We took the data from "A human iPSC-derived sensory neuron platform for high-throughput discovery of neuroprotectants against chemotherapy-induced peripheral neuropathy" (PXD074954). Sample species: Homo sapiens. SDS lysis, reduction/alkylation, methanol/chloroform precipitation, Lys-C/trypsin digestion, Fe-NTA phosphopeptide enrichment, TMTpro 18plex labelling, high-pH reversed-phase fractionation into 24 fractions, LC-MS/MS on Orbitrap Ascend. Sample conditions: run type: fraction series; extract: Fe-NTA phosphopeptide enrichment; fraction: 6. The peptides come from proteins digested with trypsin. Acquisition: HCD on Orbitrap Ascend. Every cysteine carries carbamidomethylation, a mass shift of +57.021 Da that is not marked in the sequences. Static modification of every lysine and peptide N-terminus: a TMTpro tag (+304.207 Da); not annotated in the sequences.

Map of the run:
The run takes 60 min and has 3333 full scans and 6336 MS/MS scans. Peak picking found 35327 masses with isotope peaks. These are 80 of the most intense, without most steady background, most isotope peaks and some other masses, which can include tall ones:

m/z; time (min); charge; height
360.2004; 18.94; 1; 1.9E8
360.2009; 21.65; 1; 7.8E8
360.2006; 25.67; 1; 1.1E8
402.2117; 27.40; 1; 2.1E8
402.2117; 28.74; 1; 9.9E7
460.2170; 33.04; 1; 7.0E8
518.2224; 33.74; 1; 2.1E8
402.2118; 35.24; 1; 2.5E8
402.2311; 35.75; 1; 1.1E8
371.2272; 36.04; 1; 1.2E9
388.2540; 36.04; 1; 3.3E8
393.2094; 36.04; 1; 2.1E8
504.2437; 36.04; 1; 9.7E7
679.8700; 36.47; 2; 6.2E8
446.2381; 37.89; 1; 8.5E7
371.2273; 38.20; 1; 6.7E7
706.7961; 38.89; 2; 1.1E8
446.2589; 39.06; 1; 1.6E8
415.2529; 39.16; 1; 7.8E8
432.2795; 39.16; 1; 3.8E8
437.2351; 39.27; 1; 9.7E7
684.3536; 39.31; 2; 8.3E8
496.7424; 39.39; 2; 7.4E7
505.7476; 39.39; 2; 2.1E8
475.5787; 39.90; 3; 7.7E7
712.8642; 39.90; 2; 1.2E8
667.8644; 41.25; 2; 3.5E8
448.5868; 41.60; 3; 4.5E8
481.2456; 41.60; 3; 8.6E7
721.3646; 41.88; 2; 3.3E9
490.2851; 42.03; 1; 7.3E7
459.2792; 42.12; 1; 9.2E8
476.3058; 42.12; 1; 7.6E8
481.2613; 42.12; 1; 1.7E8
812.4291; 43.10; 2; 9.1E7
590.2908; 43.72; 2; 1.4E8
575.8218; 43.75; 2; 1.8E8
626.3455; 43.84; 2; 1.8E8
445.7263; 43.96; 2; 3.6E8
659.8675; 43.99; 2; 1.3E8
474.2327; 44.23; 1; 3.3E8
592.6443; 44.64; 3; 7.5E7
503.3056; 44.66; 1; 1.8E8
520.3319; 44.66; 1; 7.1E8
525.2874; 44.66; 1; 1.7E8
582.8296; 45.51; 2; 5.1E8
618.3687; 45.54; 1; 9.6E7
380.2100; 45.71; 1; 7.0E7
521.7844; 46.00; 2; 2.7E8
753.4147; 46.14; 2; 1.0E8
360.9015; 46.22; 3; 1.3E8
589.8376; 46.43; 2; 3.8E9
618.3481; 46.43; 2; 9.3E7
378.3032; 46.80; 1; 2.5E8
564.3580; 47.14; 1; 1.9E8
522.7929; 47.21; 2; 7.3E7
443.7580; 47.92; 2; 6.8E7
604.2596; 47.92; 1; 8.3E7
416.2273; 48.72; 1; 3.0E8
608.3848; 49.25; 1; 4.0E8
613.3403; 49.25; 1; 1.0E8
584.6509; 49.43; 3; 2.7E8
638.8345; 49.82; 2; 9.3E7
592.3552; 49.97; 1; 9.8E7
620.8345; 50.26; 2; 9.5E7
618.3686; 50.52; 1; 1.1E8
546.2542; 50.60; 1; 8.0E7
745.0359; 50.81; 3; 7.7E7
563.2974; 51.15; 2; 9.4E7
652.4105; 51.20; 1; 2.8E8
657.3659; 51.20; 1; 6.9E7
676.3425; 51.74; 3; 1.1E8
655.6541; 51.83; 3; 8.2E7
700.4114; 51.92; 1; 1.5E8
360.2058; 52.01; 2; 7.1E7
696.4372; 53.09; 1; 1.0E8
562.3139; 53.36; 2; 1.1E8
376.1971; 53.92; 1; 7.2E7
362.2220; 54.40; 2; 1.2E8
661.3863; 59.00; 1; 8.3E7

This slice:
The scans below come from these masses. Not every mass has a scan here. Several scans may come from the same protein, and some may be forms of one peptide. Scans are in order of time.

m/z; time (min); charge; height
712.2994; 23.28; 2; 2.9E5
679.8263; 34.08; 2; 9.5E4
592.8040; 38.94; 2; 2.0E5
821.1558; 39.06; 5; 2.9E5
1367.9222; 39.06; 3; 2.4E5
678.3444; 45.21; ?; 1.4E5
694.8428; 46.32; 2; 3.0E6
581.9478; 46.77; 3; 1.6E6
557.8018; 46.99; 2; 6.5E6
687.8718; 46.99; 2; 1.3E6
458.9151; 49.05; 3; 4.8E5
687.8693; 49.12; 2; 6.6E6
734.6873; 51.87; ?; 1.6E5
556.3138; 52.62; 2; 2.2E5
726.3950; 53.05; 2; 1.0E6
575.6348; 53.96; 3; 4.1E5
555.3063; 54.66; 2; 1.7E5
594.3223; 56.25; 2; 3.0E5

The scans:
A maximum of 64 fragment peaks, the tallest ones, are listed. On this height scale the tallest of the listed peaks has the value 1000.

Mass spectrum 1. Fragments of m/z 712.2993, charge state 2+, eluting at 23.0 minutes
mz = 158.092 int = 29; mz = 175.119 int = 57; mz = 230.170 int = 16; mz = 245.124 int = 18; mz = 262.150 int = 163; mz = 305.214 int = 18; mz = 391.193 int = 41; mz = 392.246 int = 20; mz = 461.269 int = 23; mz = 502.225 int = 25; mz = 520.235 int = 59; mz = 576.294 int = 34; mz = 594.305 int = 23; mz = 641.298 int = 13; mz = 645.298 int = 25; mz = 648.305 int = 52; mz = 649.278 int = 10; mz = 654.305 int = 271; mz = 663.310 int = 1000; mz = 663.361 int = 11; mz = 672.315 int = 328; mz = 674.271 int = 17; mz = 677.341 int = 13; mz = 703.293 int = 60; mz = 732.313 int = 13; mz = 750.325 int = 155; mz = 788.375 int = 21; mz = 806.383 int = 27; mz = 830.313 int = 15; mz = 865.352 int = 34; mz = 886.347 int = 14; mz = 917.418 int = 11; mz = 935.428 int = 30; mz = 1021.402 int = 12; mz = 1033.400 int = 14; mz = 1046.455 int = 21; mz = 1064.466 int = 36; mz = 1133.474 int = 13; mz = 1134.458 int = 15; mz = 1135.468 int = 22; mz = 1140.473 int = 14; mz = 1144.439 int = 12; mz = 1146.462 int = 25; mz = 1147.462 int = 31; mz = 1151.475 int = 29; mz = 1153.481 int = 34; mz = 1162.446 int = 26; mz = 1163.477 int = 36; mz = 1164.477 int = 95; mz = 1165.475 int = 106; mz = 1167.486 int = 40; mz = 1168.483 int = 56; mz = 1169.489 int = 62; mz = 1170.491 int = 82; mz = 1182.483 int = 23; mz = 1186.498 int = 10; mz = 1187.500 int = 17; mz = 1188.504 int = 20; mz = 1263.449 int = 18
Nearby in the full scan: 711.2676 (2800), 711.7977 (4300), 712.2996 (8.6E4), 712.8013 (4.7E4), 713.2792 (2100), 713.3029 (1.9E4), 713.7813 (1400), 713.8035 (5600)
Best match: SS[Phospho]DTEEESR
Reliability: fairly high
Assignments:
precursor-H3PO4++ 663.310
y2 262.150
y6 750.325
precursor-H2O++ 703.293
y4 520.235
y1 175.119
y3 391.193
b7-H3PO4 1064.466
y7 865.352
b3-H3PO4 576.294
b6-H3PO4 935.428
y1-NH3 158.092
b5-H3PO4 806.383
b7 1162.446
y4-H2O 502.225
b2-H3PO4 461.269
b1 392.246
y2-NH3 245.124
whole tag 305.214
b3 674.271
b6 1033.400
b5-H2O 886.347
y6-H2O 732.313
b4-H3PO4 677.341
b7-H2O 1144.439
y5 649.278

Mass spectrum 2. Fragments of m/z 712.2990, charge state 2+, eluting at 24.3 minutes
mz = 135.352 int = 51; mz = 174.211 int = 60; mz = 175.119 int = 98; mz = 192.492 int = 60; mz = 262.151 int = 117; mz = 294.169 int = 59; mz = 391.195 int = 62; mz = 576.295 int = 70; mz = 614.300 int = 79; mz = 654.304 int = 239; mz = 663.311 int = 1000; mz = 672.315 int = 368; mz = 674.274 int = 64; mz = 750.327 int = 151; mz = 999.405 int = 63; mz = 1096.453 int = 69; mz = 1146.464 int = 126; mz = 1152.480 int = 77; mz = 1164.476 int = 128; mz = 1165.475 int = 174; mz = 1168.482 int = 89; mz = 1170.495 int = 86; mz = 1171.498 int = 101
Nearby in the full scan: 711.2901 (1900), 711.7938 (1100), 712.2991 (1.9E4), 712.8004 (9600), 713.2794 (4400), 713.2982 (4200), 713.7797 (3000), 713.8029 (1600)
The same precursor as scan 1. A modification may sit on another residue here, which would move the fragments between the two sites. Shared peaks include scan 1's b3, y1, y2, y3 and y6.
Best match: S[Phospho]SDTEEESR
Reliability: low
Close rivals: SS[Phospho]DTEEESR (very low)
Assignments (first sequence):
precursor-H3PO4++ 663.311
y6 750.327
y2 262.151
y1 175.119
b3-H3PO4 576.295
b3 674.274
y3 391.195

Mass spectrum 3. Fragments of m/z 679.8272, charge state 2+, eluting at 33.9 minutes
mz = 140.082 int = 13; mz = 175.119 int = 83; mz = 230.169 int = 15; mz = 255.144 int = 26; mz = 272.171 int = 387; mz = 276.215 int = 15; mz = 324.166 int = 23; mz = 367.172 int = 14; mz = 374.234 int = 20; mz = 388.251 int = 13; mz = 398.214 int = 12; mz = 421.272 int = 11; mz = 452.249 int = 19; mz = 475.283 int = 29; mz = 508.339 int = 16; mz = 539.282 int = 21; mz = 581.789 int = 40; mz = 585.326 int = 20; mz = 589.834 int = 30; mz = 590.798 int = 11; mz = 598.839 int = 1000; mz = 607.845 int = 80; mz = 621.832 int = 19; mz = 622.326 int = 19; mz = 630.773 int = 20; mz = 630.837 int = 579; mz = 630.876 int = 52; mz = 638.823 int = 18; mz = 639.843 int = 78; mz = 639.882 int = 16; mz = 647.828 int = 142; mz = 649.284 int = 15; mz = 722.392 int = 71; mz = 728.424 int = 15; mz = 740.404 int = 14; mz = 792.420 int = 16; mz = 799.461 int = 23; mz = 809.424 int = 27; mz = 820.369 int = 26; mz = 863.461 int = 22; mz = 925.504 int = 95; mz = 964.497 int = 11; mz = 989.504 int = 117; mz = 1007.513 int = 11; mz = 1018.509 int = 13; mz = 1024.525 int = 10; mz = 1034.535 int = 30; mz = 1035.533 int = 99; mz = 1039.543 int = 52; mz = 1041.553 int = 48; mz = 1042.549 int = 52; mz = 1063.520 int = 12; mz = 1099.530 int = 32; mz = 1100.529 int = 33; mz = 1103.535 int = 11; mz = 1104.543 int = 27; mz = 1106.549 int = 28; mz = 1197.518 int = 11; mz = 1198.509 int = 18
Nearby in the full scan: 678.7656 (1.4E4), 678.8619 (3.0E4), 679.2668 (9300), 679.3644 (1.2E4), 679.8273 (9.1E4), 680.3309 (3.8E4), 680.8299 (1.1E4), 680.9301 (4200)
Best match: M[Oxidation]SPGVAGS[Phospho]PR
Reliability: high
Assignments:
precursor-H3PO4++ 630.837
y2 272.171
precursor-CH4SO++ 647.828
b8-H3PO4 989.504
y1 175.119
y8-H3PO4 722.392
b2-CH4SO 475.283
y9-H3PO4 809.424
y2-NH3 255.144
y8 820.369
b6-CH4SO 799.461
b6 863.461
b2 539.282
b1 452.249
b5 792.420
b5-CH4SO 728.424
y4-H3PO4 398.214

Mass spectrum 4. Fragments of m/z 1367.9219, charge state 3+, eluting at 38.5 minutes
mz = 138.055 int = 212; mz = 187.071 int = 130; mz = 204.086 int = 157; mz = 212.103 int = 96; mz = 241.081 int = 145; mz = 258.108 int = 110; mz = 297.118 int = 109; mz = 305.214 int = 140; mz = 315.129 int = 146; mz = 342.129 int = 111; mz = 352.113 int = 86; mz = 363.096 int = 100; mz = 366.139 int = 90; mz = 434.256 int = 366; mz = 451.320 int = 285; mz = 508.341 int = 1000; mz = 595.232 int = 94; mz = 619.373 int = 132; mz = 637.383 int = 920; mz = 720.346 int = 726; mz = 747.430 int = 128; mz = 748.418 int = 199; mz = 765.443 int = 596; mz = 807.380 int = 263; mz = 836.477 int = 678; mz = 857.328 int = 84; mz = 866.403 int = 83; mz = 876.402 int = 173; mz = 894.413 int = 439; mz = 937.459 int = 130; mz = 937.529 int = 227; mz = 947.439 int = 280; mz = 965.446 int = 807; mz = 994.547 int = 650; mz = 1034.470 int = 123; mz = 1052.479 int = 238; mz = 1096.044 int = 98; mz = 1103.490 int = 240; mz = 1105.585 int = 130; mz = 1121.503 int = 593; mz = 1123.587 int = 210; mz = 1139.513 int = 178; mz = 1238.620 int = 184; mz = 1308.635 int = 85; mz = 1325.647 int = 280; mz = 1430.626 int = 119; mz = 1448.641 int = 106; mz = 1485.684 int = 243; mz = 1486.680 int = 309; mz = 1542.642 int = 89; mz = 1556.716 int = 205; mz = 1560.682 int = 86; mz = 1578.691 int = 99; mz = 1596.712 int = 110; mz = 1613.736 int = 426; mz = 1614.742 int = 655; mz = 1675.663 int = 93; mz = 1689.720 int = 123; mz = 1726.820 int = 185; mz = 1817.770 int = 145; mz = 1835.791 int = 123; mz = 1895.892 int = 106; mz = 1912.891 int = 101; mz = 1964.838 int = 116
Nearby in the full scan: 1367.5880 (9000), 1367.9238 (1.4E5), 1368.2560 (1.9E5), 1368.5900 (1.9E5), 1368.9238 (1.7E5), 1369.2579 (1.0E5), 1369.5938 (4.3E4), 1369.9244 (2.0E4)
Best match: EGGGDSSASSPT[Phospho]EEEQEQGEIGACSDEGTAQEGK
Reliability: medium
Close rivals: EGGGDSSASS[Phospho]PTEEEQEQGEIGACSDEGTAQEGK (very low)
Assignments (first sequence):
y2 508.341
y3 637.383
b8 965.446
b5 720.346
y5 836.477
y13 isotope 1614.742
y7 994.547
y4 765.443
b10-H2O 1121.503
b7 894.413
y13 1613.736
b1 434.256
y11 isotope 1486.680
y1 451.320
b8-H2O 947.439
y10 1325.647
b6 807.380
y11 1485.684
b9 1052.479
y6 937.529
y8 1123.587
y12 1556.716
y4-NH3 748.418
y14 1726.820
y9 1238.620
b10 1139.513
b7-H2O 876.402
int EQG 315.129
whole tag 305.214
y3-H2O 619.373
y8-H2O 1105.585
int GE 187.071
a8 937.459
y4-H2O 747.430
b9-H2O 1034.470
y13-NH3 1596.712
int EQ 258.108
int EQG-H2O 297.118
b13-H3PO4 1448.641
y16 1912.891
int CSD 363.096
b14 1675.663

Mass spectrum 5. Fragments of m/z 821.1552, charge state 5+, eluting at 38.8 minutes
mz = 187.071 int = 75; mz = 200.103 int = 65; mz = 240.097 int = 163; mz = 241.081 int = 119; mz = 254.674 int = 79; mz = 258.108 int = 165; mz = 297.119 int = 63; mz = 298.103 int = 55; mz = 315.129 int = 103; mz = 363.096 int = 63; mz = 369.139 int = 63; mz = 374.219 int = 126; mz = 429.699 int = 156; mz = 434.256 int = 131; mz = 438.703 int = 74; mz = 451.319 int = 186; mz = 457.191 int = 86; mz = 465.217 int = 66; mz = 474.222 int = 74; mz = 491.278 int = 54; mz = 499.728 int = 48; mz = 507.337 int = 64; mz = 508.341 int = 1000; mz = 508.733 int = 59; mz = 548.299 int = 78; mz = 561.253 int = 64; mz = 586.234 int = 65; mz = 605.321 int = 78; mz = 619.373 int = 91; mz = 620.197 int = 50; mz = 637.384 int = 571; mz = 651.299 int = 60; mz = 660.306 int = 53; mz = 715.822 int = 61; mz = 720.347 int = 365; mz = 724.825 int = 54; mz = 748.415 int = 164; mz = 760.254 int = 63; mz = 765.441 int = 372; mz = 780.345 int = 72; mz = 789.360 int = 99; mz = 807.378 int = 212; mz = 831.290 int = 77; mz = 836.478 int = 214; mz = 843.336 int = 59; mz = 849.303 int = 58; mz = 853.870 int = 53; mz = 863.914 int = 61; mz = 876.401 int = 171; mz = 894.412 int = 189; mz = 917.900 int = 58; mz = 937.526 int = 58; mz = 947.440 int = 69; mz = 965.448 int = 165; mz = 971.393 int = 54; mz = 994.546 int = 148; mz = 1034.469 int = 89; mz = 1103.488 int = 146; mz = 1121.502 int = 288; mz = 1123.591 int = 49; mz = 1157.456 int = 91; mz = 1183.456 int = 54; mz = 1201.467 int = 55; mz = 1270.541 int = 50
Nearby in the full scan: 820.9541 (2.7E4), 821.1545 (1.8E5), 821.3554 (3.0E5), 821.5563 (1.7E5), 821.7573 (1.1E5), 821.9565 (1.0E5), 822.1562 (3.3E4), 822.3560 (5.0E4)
Best match: EGGGDSSASS[Phospho]PTEEEQEQGEIGACSDEGTAQEGK
Reliability: low
Close rivals: EGGGDSSAS[Phospho]SPTEEEQEQGEIGACSDEGTAQEGK (low)
Assignments (first sequence):
y2 508.341
y3 637.384
y4 765.441
b5 720.347
b10-H3PO4 1121.502
y5 836.478
b6 807.378
b7 894.412
y1 451.319
b7-H2O 876.401
b8 965.448
int EQ 258.108
y4-NH3 748.415
int EQ-H2O 240.097
y7 994.546
b1 434.256
y4-H2O++ 374.219
int EQG 315.129
y3-H2O 619.373
b9-H2O 1034.469
int PTEE 457.191
y2++ 254.674
b3 548.299
b4 605.321
int GE 187.071
b8-H2O 947.440
int AQ 200.103
int PTEEE 586.234
int EQG-H2O 297.119
int CSD 363.096
y14++ 863.914
y6 937.526
b10-H2O 1201.467
b2 491.278
y8 1123.591

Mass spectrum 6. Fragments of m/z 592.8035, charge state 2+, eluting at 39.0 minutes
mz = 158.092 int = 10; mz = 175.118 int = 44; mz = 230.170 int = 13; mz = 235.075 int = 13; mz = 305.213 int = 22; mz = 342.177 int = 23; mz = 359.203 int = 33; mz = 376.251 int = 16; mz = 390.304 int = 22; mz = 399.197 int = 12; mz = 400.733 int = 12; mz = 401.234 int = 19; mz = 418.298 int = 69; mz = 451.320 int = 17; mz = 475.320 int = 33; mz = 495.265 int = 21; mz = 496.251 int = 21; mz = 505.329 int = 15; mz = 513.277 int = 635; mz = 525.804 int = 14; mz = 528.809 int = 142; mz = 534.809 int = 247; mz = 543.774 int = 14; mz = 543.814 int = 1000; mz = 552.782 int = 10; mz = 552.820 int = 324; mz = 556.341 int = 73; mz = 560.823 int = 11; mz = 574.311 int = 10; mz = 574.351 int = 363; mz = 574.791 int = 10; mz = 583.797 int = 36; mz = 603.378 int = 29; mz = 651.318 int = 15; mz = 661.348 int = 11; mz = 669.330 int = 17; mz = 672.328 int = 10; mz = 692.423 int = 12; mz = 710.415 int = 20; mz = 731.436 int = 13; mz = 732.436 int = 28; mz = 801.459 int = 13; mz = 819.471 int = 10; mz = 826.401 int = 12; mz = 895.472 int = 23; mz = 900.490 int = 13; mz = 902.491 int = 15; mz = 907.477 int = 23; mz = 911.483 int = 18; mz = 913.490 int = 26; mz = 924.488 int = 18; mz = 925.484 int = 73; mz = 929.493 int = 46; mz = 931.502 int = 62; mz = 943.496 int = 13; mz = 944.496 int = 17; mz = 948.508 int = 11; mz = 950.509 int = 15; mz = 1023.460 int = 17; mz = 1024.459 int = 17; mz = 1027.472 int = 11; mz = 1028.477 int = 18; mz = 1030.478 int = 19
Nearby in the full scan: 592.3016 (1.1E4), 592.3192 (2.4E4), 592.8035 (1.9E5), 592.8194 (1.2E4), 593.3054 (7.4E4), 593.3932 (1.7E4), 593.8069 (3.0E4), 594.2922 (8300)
Best match: LSS[Phospho]PGPSR
Reliability: high
Assignments:
precursor-H3PO4++ 543.814
y5 513.277
b3-H3PO4 574.351
b1 418.298
y1 175.118
precursor-H2O++ 583.797
y3 359.203
y3-NH3 342.177
a1 390.304
whole tag 305.213
y5-NH3 496.251
y5-H2O 495.265
y7-H3PO4 669.330
b2 505.329
y4-NH3 399.197
b5 826.401
y1-NH3 158.092
b3 672.328

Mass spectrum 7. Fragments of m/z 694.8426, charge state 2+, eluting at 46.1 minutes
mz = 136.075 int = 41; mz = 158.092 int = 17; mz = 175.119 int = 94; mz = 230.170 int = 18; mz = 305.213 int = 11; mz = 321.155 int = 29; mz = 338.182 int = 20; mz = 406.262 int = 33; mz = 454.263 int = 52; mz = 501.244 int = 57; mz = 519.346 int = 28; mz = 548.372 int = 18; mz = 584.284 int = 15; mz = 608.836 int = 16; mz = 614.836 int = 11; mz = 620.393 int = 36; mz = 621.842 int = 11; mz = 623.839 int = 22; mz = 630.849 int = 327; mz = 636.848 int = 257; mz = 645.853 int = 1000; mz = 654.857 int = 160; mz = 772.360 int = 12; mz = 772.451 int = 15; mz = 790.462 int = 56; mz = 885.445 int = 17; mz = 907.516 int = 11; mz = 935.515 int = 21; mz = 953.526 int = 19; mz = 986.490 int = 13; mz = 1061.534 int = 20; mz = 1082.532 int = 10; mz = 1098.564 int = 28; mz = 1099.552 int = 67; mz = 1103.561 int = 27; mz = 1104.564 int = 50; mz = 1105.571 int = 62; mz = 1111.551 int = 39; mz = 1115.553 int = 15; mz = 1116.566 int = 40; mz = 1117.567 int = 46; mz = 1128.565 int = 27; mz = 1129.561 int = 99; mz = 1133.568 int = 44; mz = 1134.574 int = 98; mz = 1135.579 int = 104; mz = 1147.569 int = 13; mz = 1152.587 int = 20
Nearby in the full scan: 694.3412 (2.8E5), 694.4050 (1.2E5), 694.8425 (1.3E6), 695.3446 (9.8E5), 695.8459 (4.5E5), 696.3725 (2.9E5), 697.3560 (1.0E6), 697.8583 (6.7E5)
Best match: TITST[Phospho]YYR
Reliability: medium
Close rivals: TITS[Phospho]TYYR (very low)
Assignments (first sequence):
precursor-H3PO4++ 645.853
y1 175.119
y3 501.244
b5-H3PO4 790.462
Imm-Y 136.075
b3 620.393
b1 406.262
y2-NH3 321.155
b2 519.346
y2 338.182
b6-H3PO4 953.526
y7-H3PO4 885.445
y1-NH3 158.092
y4-H3PO4 584.284
y6-H3PO4 772.360
whole tag 305.213

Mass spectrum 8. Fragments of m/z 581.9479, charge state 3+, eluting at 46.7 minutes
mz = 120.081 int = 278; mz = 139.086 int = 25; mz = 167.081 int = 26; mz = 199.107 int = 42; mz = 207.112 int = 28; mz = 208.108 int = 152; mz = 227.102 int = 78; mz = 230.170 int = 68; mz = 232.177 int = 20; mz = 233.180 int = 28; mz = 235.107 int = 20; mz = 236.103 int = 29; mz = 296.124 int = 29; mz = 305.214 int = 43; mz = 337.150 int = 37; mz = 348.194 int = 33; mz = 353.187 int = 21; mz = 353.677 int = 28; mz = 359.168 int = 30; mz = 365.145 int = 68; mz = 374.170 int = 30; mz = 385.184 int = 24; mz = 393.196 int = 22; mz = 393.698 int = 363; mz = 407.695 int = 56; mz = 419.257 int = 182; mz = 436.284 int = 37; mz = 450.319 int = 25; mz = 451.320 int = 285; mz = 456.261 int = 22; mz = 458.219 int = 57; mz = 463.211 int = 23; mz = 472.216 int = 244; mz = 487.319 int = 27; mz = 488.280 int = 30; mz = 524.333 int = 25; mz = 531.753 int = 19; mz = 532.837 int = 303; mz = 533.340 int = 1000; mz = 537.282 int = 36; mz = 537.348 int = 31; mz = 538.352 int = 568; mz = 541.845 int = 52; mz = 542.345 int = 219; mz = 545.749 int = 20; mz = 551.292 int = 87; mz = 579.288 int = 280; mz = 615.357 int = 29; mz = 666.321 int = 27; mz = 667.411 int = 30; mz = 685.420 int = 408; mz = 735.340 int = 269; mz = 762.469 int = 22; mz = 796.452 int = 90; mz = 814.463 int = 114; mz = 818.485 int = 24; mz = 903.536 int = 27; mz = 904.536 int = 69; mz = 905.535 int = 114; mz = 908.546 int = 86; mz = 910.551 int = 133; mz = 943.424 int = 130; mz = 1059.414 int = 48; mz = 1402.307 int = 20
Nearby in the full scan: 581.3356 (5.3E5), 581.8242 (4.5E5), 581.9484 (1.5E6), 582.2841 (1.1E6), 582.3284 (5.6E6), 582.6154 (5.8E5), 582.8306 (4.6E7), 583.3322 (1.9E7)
Best match: NCSS[Phospho]PEFSK
Reliability: high
Assignments:
y2 538.352
y3 685.420
y1 451.320
b2 579.288
Imm-F 120.081
b4-H3PO4 735.340
b1 419.257
y4 814.463
y4-H2O 796.452
a2 551.292
b6 1059.414
whole tag 305.214
int PEF 374.170
y3-H2O 667.411
b3 666.321
y5++ 456.261

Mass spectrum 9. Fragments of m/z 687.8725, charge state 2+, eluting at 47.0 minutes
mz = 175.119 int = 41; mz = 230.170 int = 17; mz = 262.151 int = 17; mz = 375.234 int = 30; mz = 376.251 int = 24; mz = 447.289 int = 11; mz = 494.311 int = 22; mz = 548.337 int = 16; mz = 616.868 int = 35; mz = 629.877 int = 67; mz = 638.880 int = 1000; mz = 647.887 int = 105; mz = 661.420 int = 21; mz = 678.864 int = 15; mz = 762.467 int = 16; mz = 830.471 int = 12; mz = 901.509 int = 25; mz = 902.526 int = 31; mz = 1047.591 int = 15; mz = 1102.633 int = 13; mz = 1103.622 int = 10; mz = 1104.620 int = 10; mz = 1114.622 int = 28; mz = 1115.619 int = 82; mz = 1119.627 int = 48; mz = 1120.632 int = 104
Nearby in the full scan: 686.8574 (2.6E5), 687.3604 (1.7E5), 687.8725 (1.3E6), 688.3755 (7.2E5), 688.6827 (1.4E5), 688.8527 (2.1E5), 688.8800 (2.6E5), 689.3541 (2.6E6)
Best match: AATITGT[Phospho]LSR
Reliability: fairly high
Close rivals: AATIT[Phospho]GTLSR (very low)
Assignments (first sequence):
precursor-H3PO4++ 638.880
y1 175.119
b7-H3PO4 902.526
y3 375.234
y9-H3PO4 901.509
b1 376.251
b4 661.420
y2 262.151
b3 548.337
b5 762.467
precursor-H2O++ 678.864
b9-H3PO4 1102.633
y8-H3PO4 830.471
b2 447.289

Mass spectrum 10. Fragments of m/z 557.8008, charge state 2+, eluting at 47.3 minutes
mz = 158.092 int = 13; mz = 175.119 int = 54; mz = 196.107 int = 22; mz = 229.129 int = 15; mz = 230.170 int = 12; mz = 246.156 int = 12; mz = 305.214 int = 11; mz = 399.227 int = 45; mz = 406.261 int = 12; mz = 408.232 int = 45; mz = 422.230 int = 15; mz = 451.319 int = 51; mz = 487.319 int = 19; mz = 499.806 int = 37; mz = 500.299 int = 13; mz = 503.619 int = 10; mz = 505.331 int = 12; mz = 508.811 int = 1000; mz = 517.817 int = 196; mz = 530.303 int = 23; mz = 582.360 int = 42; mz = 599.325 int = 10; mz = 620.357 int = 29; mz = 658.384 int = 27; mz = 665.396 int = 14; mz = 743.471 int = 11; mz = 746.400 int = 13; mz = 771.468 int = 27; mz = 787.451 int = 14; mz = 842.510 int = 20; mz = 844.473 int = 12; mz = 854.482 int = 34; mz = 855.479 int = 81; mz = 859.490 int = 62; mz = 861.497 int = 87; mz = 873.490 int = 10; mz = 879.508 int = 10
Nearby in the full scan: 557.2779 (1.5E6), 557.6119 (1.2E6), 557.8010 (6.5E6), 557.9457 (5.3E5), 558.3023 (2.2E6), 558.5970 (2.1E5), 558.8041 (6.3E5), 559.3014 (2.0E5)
Best match: LS[Phospho]NGLAR
Reliability: high
Assignments:
precursor-H3PO4++ 508.811
y1 175.119
b5-H3PO4 771.468
b4-H3PO4 658.384
y5 530.303
b6-H3PO4 842.510
b2-H3PO4 487.319
y2-NH3 229.129
y1-NH3 158.092
y2 246.156
whole tag 305.214
y6-H3PO4 599.325

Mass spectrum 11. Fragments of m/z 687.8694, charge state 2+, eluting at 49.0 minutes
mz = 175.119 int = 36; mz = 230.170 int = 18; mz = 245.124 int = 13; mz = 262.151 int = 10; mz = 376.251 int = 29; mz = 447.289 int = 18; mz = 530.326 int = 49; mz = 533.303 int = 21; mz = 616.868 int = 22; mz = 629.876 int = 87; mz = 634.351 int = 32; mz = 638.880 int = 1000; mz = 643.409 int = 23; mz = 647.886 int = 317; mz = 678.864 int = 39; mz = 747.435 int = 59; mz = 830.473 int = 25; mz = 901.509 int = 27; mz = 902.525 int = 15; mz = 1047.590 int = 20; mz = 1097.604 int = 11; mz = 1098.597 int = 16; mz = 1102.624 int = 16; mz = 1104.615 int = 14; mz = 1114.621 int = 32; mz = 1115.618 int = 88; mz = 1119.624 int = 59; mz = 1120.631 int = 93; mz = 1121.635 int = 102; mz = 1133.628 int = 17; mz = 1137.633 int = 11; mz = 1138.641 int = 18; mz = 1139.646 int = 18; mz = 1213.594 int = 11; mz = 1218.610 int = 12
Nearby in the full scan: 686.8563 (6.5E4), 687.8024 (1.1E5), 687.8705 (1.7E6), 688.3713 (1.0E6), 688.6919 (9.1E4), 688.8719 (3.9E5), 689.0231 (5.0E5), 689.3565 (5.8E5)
The same precursor as scan 9, but 2 min later. A modification may sit on another residue here, which would move the fragments between the two sites. Recurring here: that scan's b1, b2, y1 and y2.
Best match: AAT[Phospho]ITGTLSR
Reliability: high
Assignments:
precursor-H3PO4++ 638.880
y7 747.435
b3-H3PO4 530.326
precursor-H2O++ 678.864
y1 175.119
y6 634.351
b1 376.251
y9-H3PO4 901.509
y8-H3PO4 830.473
b4-H3PO4 643.409
y5 533.303
b2 447.289
b7-H3PO4 902.525
y2-NH3 245.124
y2 262.151

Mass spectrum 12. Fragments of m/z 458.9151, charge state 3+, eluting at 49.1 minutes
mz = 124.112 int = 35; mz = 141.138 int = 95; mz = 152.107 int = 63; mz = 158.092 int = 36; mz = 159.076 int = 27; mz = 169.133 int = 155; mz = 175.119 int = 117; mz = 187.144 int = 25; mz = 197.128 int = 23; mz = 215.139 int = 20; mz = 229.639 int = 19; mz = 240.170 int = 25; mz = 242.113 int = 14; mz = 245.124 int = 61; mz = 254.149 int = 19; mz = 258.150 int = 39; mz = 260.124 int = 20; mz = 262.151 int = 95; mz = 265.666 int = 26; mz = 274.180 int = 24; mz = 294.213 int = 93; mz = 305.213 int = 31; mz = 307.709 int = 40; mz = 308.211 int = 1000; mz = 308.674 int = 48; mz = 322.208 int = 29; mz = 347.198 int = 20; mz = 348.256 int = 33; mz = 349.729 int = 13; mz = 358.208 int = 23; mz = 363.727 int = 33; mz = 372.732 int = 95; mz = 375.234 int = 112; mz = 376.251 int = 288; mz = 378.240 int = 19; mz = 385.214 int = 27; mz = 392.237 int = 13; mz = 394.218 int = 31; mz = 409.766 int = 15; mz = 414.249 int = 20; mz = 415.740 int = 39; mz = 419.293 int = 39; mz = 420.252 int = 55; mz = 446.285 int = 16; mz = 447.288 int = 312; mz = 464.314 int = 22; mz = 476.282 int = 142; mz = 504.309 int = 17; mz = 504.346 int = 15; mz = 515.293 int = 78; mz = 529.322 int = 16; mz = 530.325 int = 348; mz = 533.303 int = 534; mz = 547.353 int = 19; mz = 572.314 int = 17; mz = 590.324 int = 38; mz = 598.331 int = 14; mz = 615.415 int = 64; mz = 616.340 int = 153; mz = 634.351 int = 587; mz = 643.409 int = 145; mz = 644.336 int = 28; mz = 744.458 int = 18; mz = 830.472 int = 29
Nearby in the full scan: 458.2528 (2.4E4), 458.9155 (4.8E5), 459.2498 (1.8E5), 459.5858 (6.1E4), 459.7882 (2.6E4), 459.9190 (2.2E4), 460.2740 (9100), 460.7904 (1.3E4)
Same neutral mass as scan 11, in a different charge state and at about the same time. The peaks in common include that scan's b1, b2, y1, y2, y5 and y6.
Best match: AAT[Phospho]ITGTLSR
Reliability: high
Assignments:
y6 634.351
y5 533.303
b3-H3PO4 530.325
b2 447.288
b1 376.251
y6-H2O 616.340
b4-H3PO4 643.409
y4 476.282
y1 175.119
y3 375.234
y2 262.151
y5-H2O 515.293
y2-NH3 245.124
y6-H2O++ 308.674
a2 419.293
y8-H3PO4++ 415.740
y5-H2O++ 258.150
y1-NH3 158.092
a1 348.256
whole tag 305.213
y8-H3PO4 830.472
int TG 159.076
int IT-CO 187.144
int IT-H2O 197.128
y3-NH3 358.208
int IT 215.139
int TGT 260.124
y4-H2O++ 229.639
b5-H3PO4 744.458
int TGT-H2O 242.113

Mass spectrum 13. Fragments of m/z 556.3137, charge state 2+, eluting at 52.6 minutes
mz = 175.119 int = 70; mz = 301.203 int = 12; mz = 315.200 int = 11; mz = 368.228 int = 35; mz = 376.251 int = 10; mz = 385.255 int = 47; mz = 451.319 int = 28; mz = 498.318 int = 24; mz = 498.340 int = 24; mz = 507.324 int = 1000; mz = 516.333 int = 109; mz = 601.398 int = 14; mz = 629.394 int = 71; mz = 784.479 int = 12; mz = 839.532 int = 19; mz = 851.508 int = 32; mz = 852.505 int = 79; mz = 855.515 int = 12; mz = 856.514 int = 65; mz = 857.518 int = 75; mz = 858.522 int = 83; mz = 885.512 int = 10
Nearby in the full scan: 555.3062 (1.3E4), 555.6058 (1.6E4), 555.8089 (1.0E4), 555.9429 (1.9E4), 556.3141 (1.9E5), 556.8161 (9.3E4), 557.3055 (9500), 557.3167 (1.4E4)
Best match: AGT[Phospho]LPLR
Reliability: medium
Assignments:
precursor-H3PO4++ 507.324
b4-H3PO4 629.394
y1 175.119
y3 385.255
y3-NH3 368.228
y4 498.340
b6-H3PO4 839.532
b1 376.251

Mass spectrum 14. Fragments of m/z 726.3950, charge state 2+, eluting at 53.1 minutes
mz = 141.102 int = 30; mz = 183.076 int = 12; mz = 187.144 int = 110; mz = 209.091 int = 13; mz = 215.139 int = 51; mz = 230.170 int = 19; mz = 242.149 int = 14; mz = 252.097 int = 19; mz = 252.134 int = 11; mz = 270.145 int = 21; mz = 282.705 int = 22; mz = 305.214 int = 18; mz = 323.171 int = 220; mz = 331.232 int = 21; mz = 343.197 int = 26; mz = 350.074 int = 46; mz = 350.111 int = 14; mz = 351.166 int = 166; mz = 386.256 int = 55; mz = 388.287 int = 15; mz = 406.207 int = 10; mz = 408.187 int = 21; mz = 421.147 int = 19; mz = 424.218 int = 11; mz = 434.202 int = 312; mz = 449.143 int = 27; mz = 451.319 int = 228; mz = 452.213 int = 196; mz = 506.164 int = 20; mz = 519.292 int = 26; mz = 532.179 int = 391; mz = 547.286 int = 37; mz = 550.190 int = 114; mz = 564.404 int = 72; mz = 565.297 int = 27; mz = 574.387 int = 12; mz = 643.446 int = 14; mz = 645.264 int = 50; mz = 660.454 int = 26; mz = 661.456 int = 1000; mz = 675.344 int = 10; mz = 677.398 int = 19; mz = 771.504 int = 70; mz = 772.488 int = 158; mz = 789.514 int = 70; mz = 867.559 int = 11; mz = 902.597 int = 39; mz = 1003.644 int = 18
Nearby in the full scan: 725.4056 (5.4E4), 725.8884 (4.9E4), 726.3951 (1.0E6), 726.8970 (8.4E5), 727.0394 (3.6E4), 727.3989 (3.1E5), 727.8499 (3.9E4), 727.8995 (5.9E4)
Best match: TMSS[Phospho]PIK
Reliability: low
Close rivals: T[Phospho]MSSPIK (very low); TMS[Phospho]SPIK (very low)
Assignments (first sequence):
y3 661.456
y1 451.319
y2 564.404
b2-H2O 519.292
precursor-H3PO4++ 677.398
whole tag 305.214
y3-H2O 643.446

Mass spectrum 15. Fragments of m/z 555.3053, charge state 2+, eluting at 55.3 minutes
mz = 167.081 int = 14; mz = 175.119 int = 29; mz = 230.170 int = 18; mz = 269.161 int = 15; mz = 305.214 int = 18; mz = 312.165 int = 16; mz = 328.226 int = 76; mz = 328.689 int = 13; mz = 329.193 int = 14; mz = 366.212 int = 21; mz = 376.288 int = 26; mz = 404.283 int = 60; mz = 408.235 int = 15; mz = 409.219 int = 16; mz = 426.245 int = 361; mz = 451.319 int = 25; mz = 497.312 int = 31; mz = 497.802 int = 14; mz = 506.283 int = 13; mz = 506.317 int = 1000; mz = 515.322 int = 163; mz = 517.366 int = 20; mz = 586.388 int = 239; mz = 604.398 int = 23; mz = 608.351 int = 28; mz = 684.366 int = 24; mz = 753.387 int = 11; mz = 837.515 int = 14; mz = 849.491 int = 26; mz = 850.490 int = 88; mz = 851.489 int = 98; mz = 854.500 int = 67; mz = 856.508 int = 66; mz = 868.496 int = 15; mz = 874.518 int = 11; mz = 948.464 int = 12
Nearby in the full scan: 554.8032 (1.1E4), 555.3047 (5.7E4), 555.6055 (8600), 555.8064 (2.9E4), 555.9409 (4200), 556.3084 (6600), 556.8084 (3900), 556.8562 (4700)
Best match: VLS[Phospho]PPGR
Reliability: high
Assignments:
precursor-H3PO4++ 506.317
y4 426.245
b3-H3PO4 586.388
b1 404.283
y1 175.119
y6-H3PO4 608.351
a1 376.288
b3 684.366
b2 517.366
whole tag 305.214
y3-NH3 312.165
y4-NH3 409.219
y4-H2O 408.235
b6-H3PO4 837.515
y3 329.193

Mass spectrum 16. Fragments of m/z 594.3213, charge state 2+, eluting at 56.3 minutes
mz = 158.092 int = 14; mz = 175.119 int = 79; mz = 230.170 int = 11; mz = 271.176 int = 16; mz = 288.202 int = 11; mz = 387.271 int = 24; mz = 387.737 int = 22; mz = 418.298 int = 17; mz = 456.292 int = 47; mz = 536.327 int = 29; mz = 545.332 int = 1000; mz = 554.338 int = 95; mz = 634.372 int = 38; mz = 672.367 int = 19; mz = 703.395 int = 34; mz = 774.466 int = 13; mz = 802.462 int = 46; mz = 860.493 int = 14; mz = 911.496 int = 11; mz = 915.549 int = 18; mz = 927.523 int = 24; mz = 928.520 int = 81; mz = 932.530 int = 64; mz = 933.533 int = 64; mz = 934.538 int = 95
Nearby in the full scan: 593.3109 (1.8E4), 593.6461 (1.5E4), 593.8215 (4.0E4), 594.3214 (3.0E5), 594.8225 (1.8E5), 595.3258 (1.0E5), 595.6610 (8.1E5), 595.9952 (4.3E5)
Best match: ISES[Phospho]VLR
Reliability: medium
Close rivals: LTDS[Phospho]VLR (very low)
Assignments (first sequence):
precursor-H3PO4++ 545.332
y1 175.119
y4-H3PO4 456.292
b5-H3PO4 802.462
b3 634.372
b4-H3PO4 703.395
y3 387.271
y6-H3PO4 672.367
b6-H3PO4 915.549
b1 418.298
y2-NH3 271.176
y1-NH3 158.092
y2 288.202

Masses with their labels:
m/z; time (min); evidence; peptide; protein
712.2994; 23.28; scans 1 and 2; SS[Phospho]DTEEESR; RSRC1
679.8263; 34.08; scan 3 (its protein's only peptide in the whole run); M[Oxidation]SPGVAGS[Phospho]PR; NCOA2 (rests on one peptide)
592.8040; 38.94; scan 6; LSS[Phospho]PGPSR; TXNRD3
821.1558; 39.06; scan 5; EGGGDSSASS[Phospho]PTEEEQEQGEIGACSDEGTAQEGK (site uncertain); MARCKSL1
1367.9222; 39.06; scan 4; EGGGDSSASSPT[Phospho]EEEQEQGEIGACSDEGTAQEGK (site uncertain); MARCKSL1
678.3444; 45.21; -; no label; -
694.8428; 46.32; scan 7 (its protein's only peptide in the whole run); TITST[Phospho]YYR (site uncertain); RAB35 (rests on one peptide)
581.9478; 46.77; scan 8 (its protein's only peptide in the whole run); NCSS[Phospho]PEFSK; CPNE1 (rests on one peptide)
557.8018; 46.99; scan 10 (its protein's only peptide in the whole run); LS[Phospho]NGLAR; DBN1 (rests on one peptide)
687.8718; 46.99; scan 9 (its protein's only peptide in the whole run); AATITGT[Phospho]LSR (site uncertain); ADGRB3 (rests on one peptide)
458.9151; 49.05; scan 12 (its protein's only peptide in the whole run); AAT[Phospho]ITGTLSR; ADGRB3 (rests on one peptide)
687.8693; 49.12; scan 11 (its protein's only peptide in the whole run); AAT[Phospho]ITGTLSR; ADGRB3 (rests on one peptide)
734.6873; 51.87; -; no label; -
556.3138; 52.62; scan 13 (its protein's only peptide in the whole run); AGT[Phospho]LPLR (uncertain); EXOC3L2, if the peptide is right (rests on one peptide)
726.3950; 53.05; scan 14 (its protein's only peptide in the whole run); TMSS[Phospho]PIK (site uncertain); ANK3 (rests on one peptide)
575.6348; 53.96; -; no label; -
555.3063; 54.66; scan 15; VLS[Phospho]PPGR; TXNRD3
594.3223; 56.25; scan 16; ISES[Phospho]VLR (uncertain); -

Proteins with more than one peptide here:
- Scans 6 and 15: 2 peptides of Thioredoxin reductase 3 (TXNRD3, Q86VQ6). These scans cover residues 30-36 and 40-47 of its 643 residues.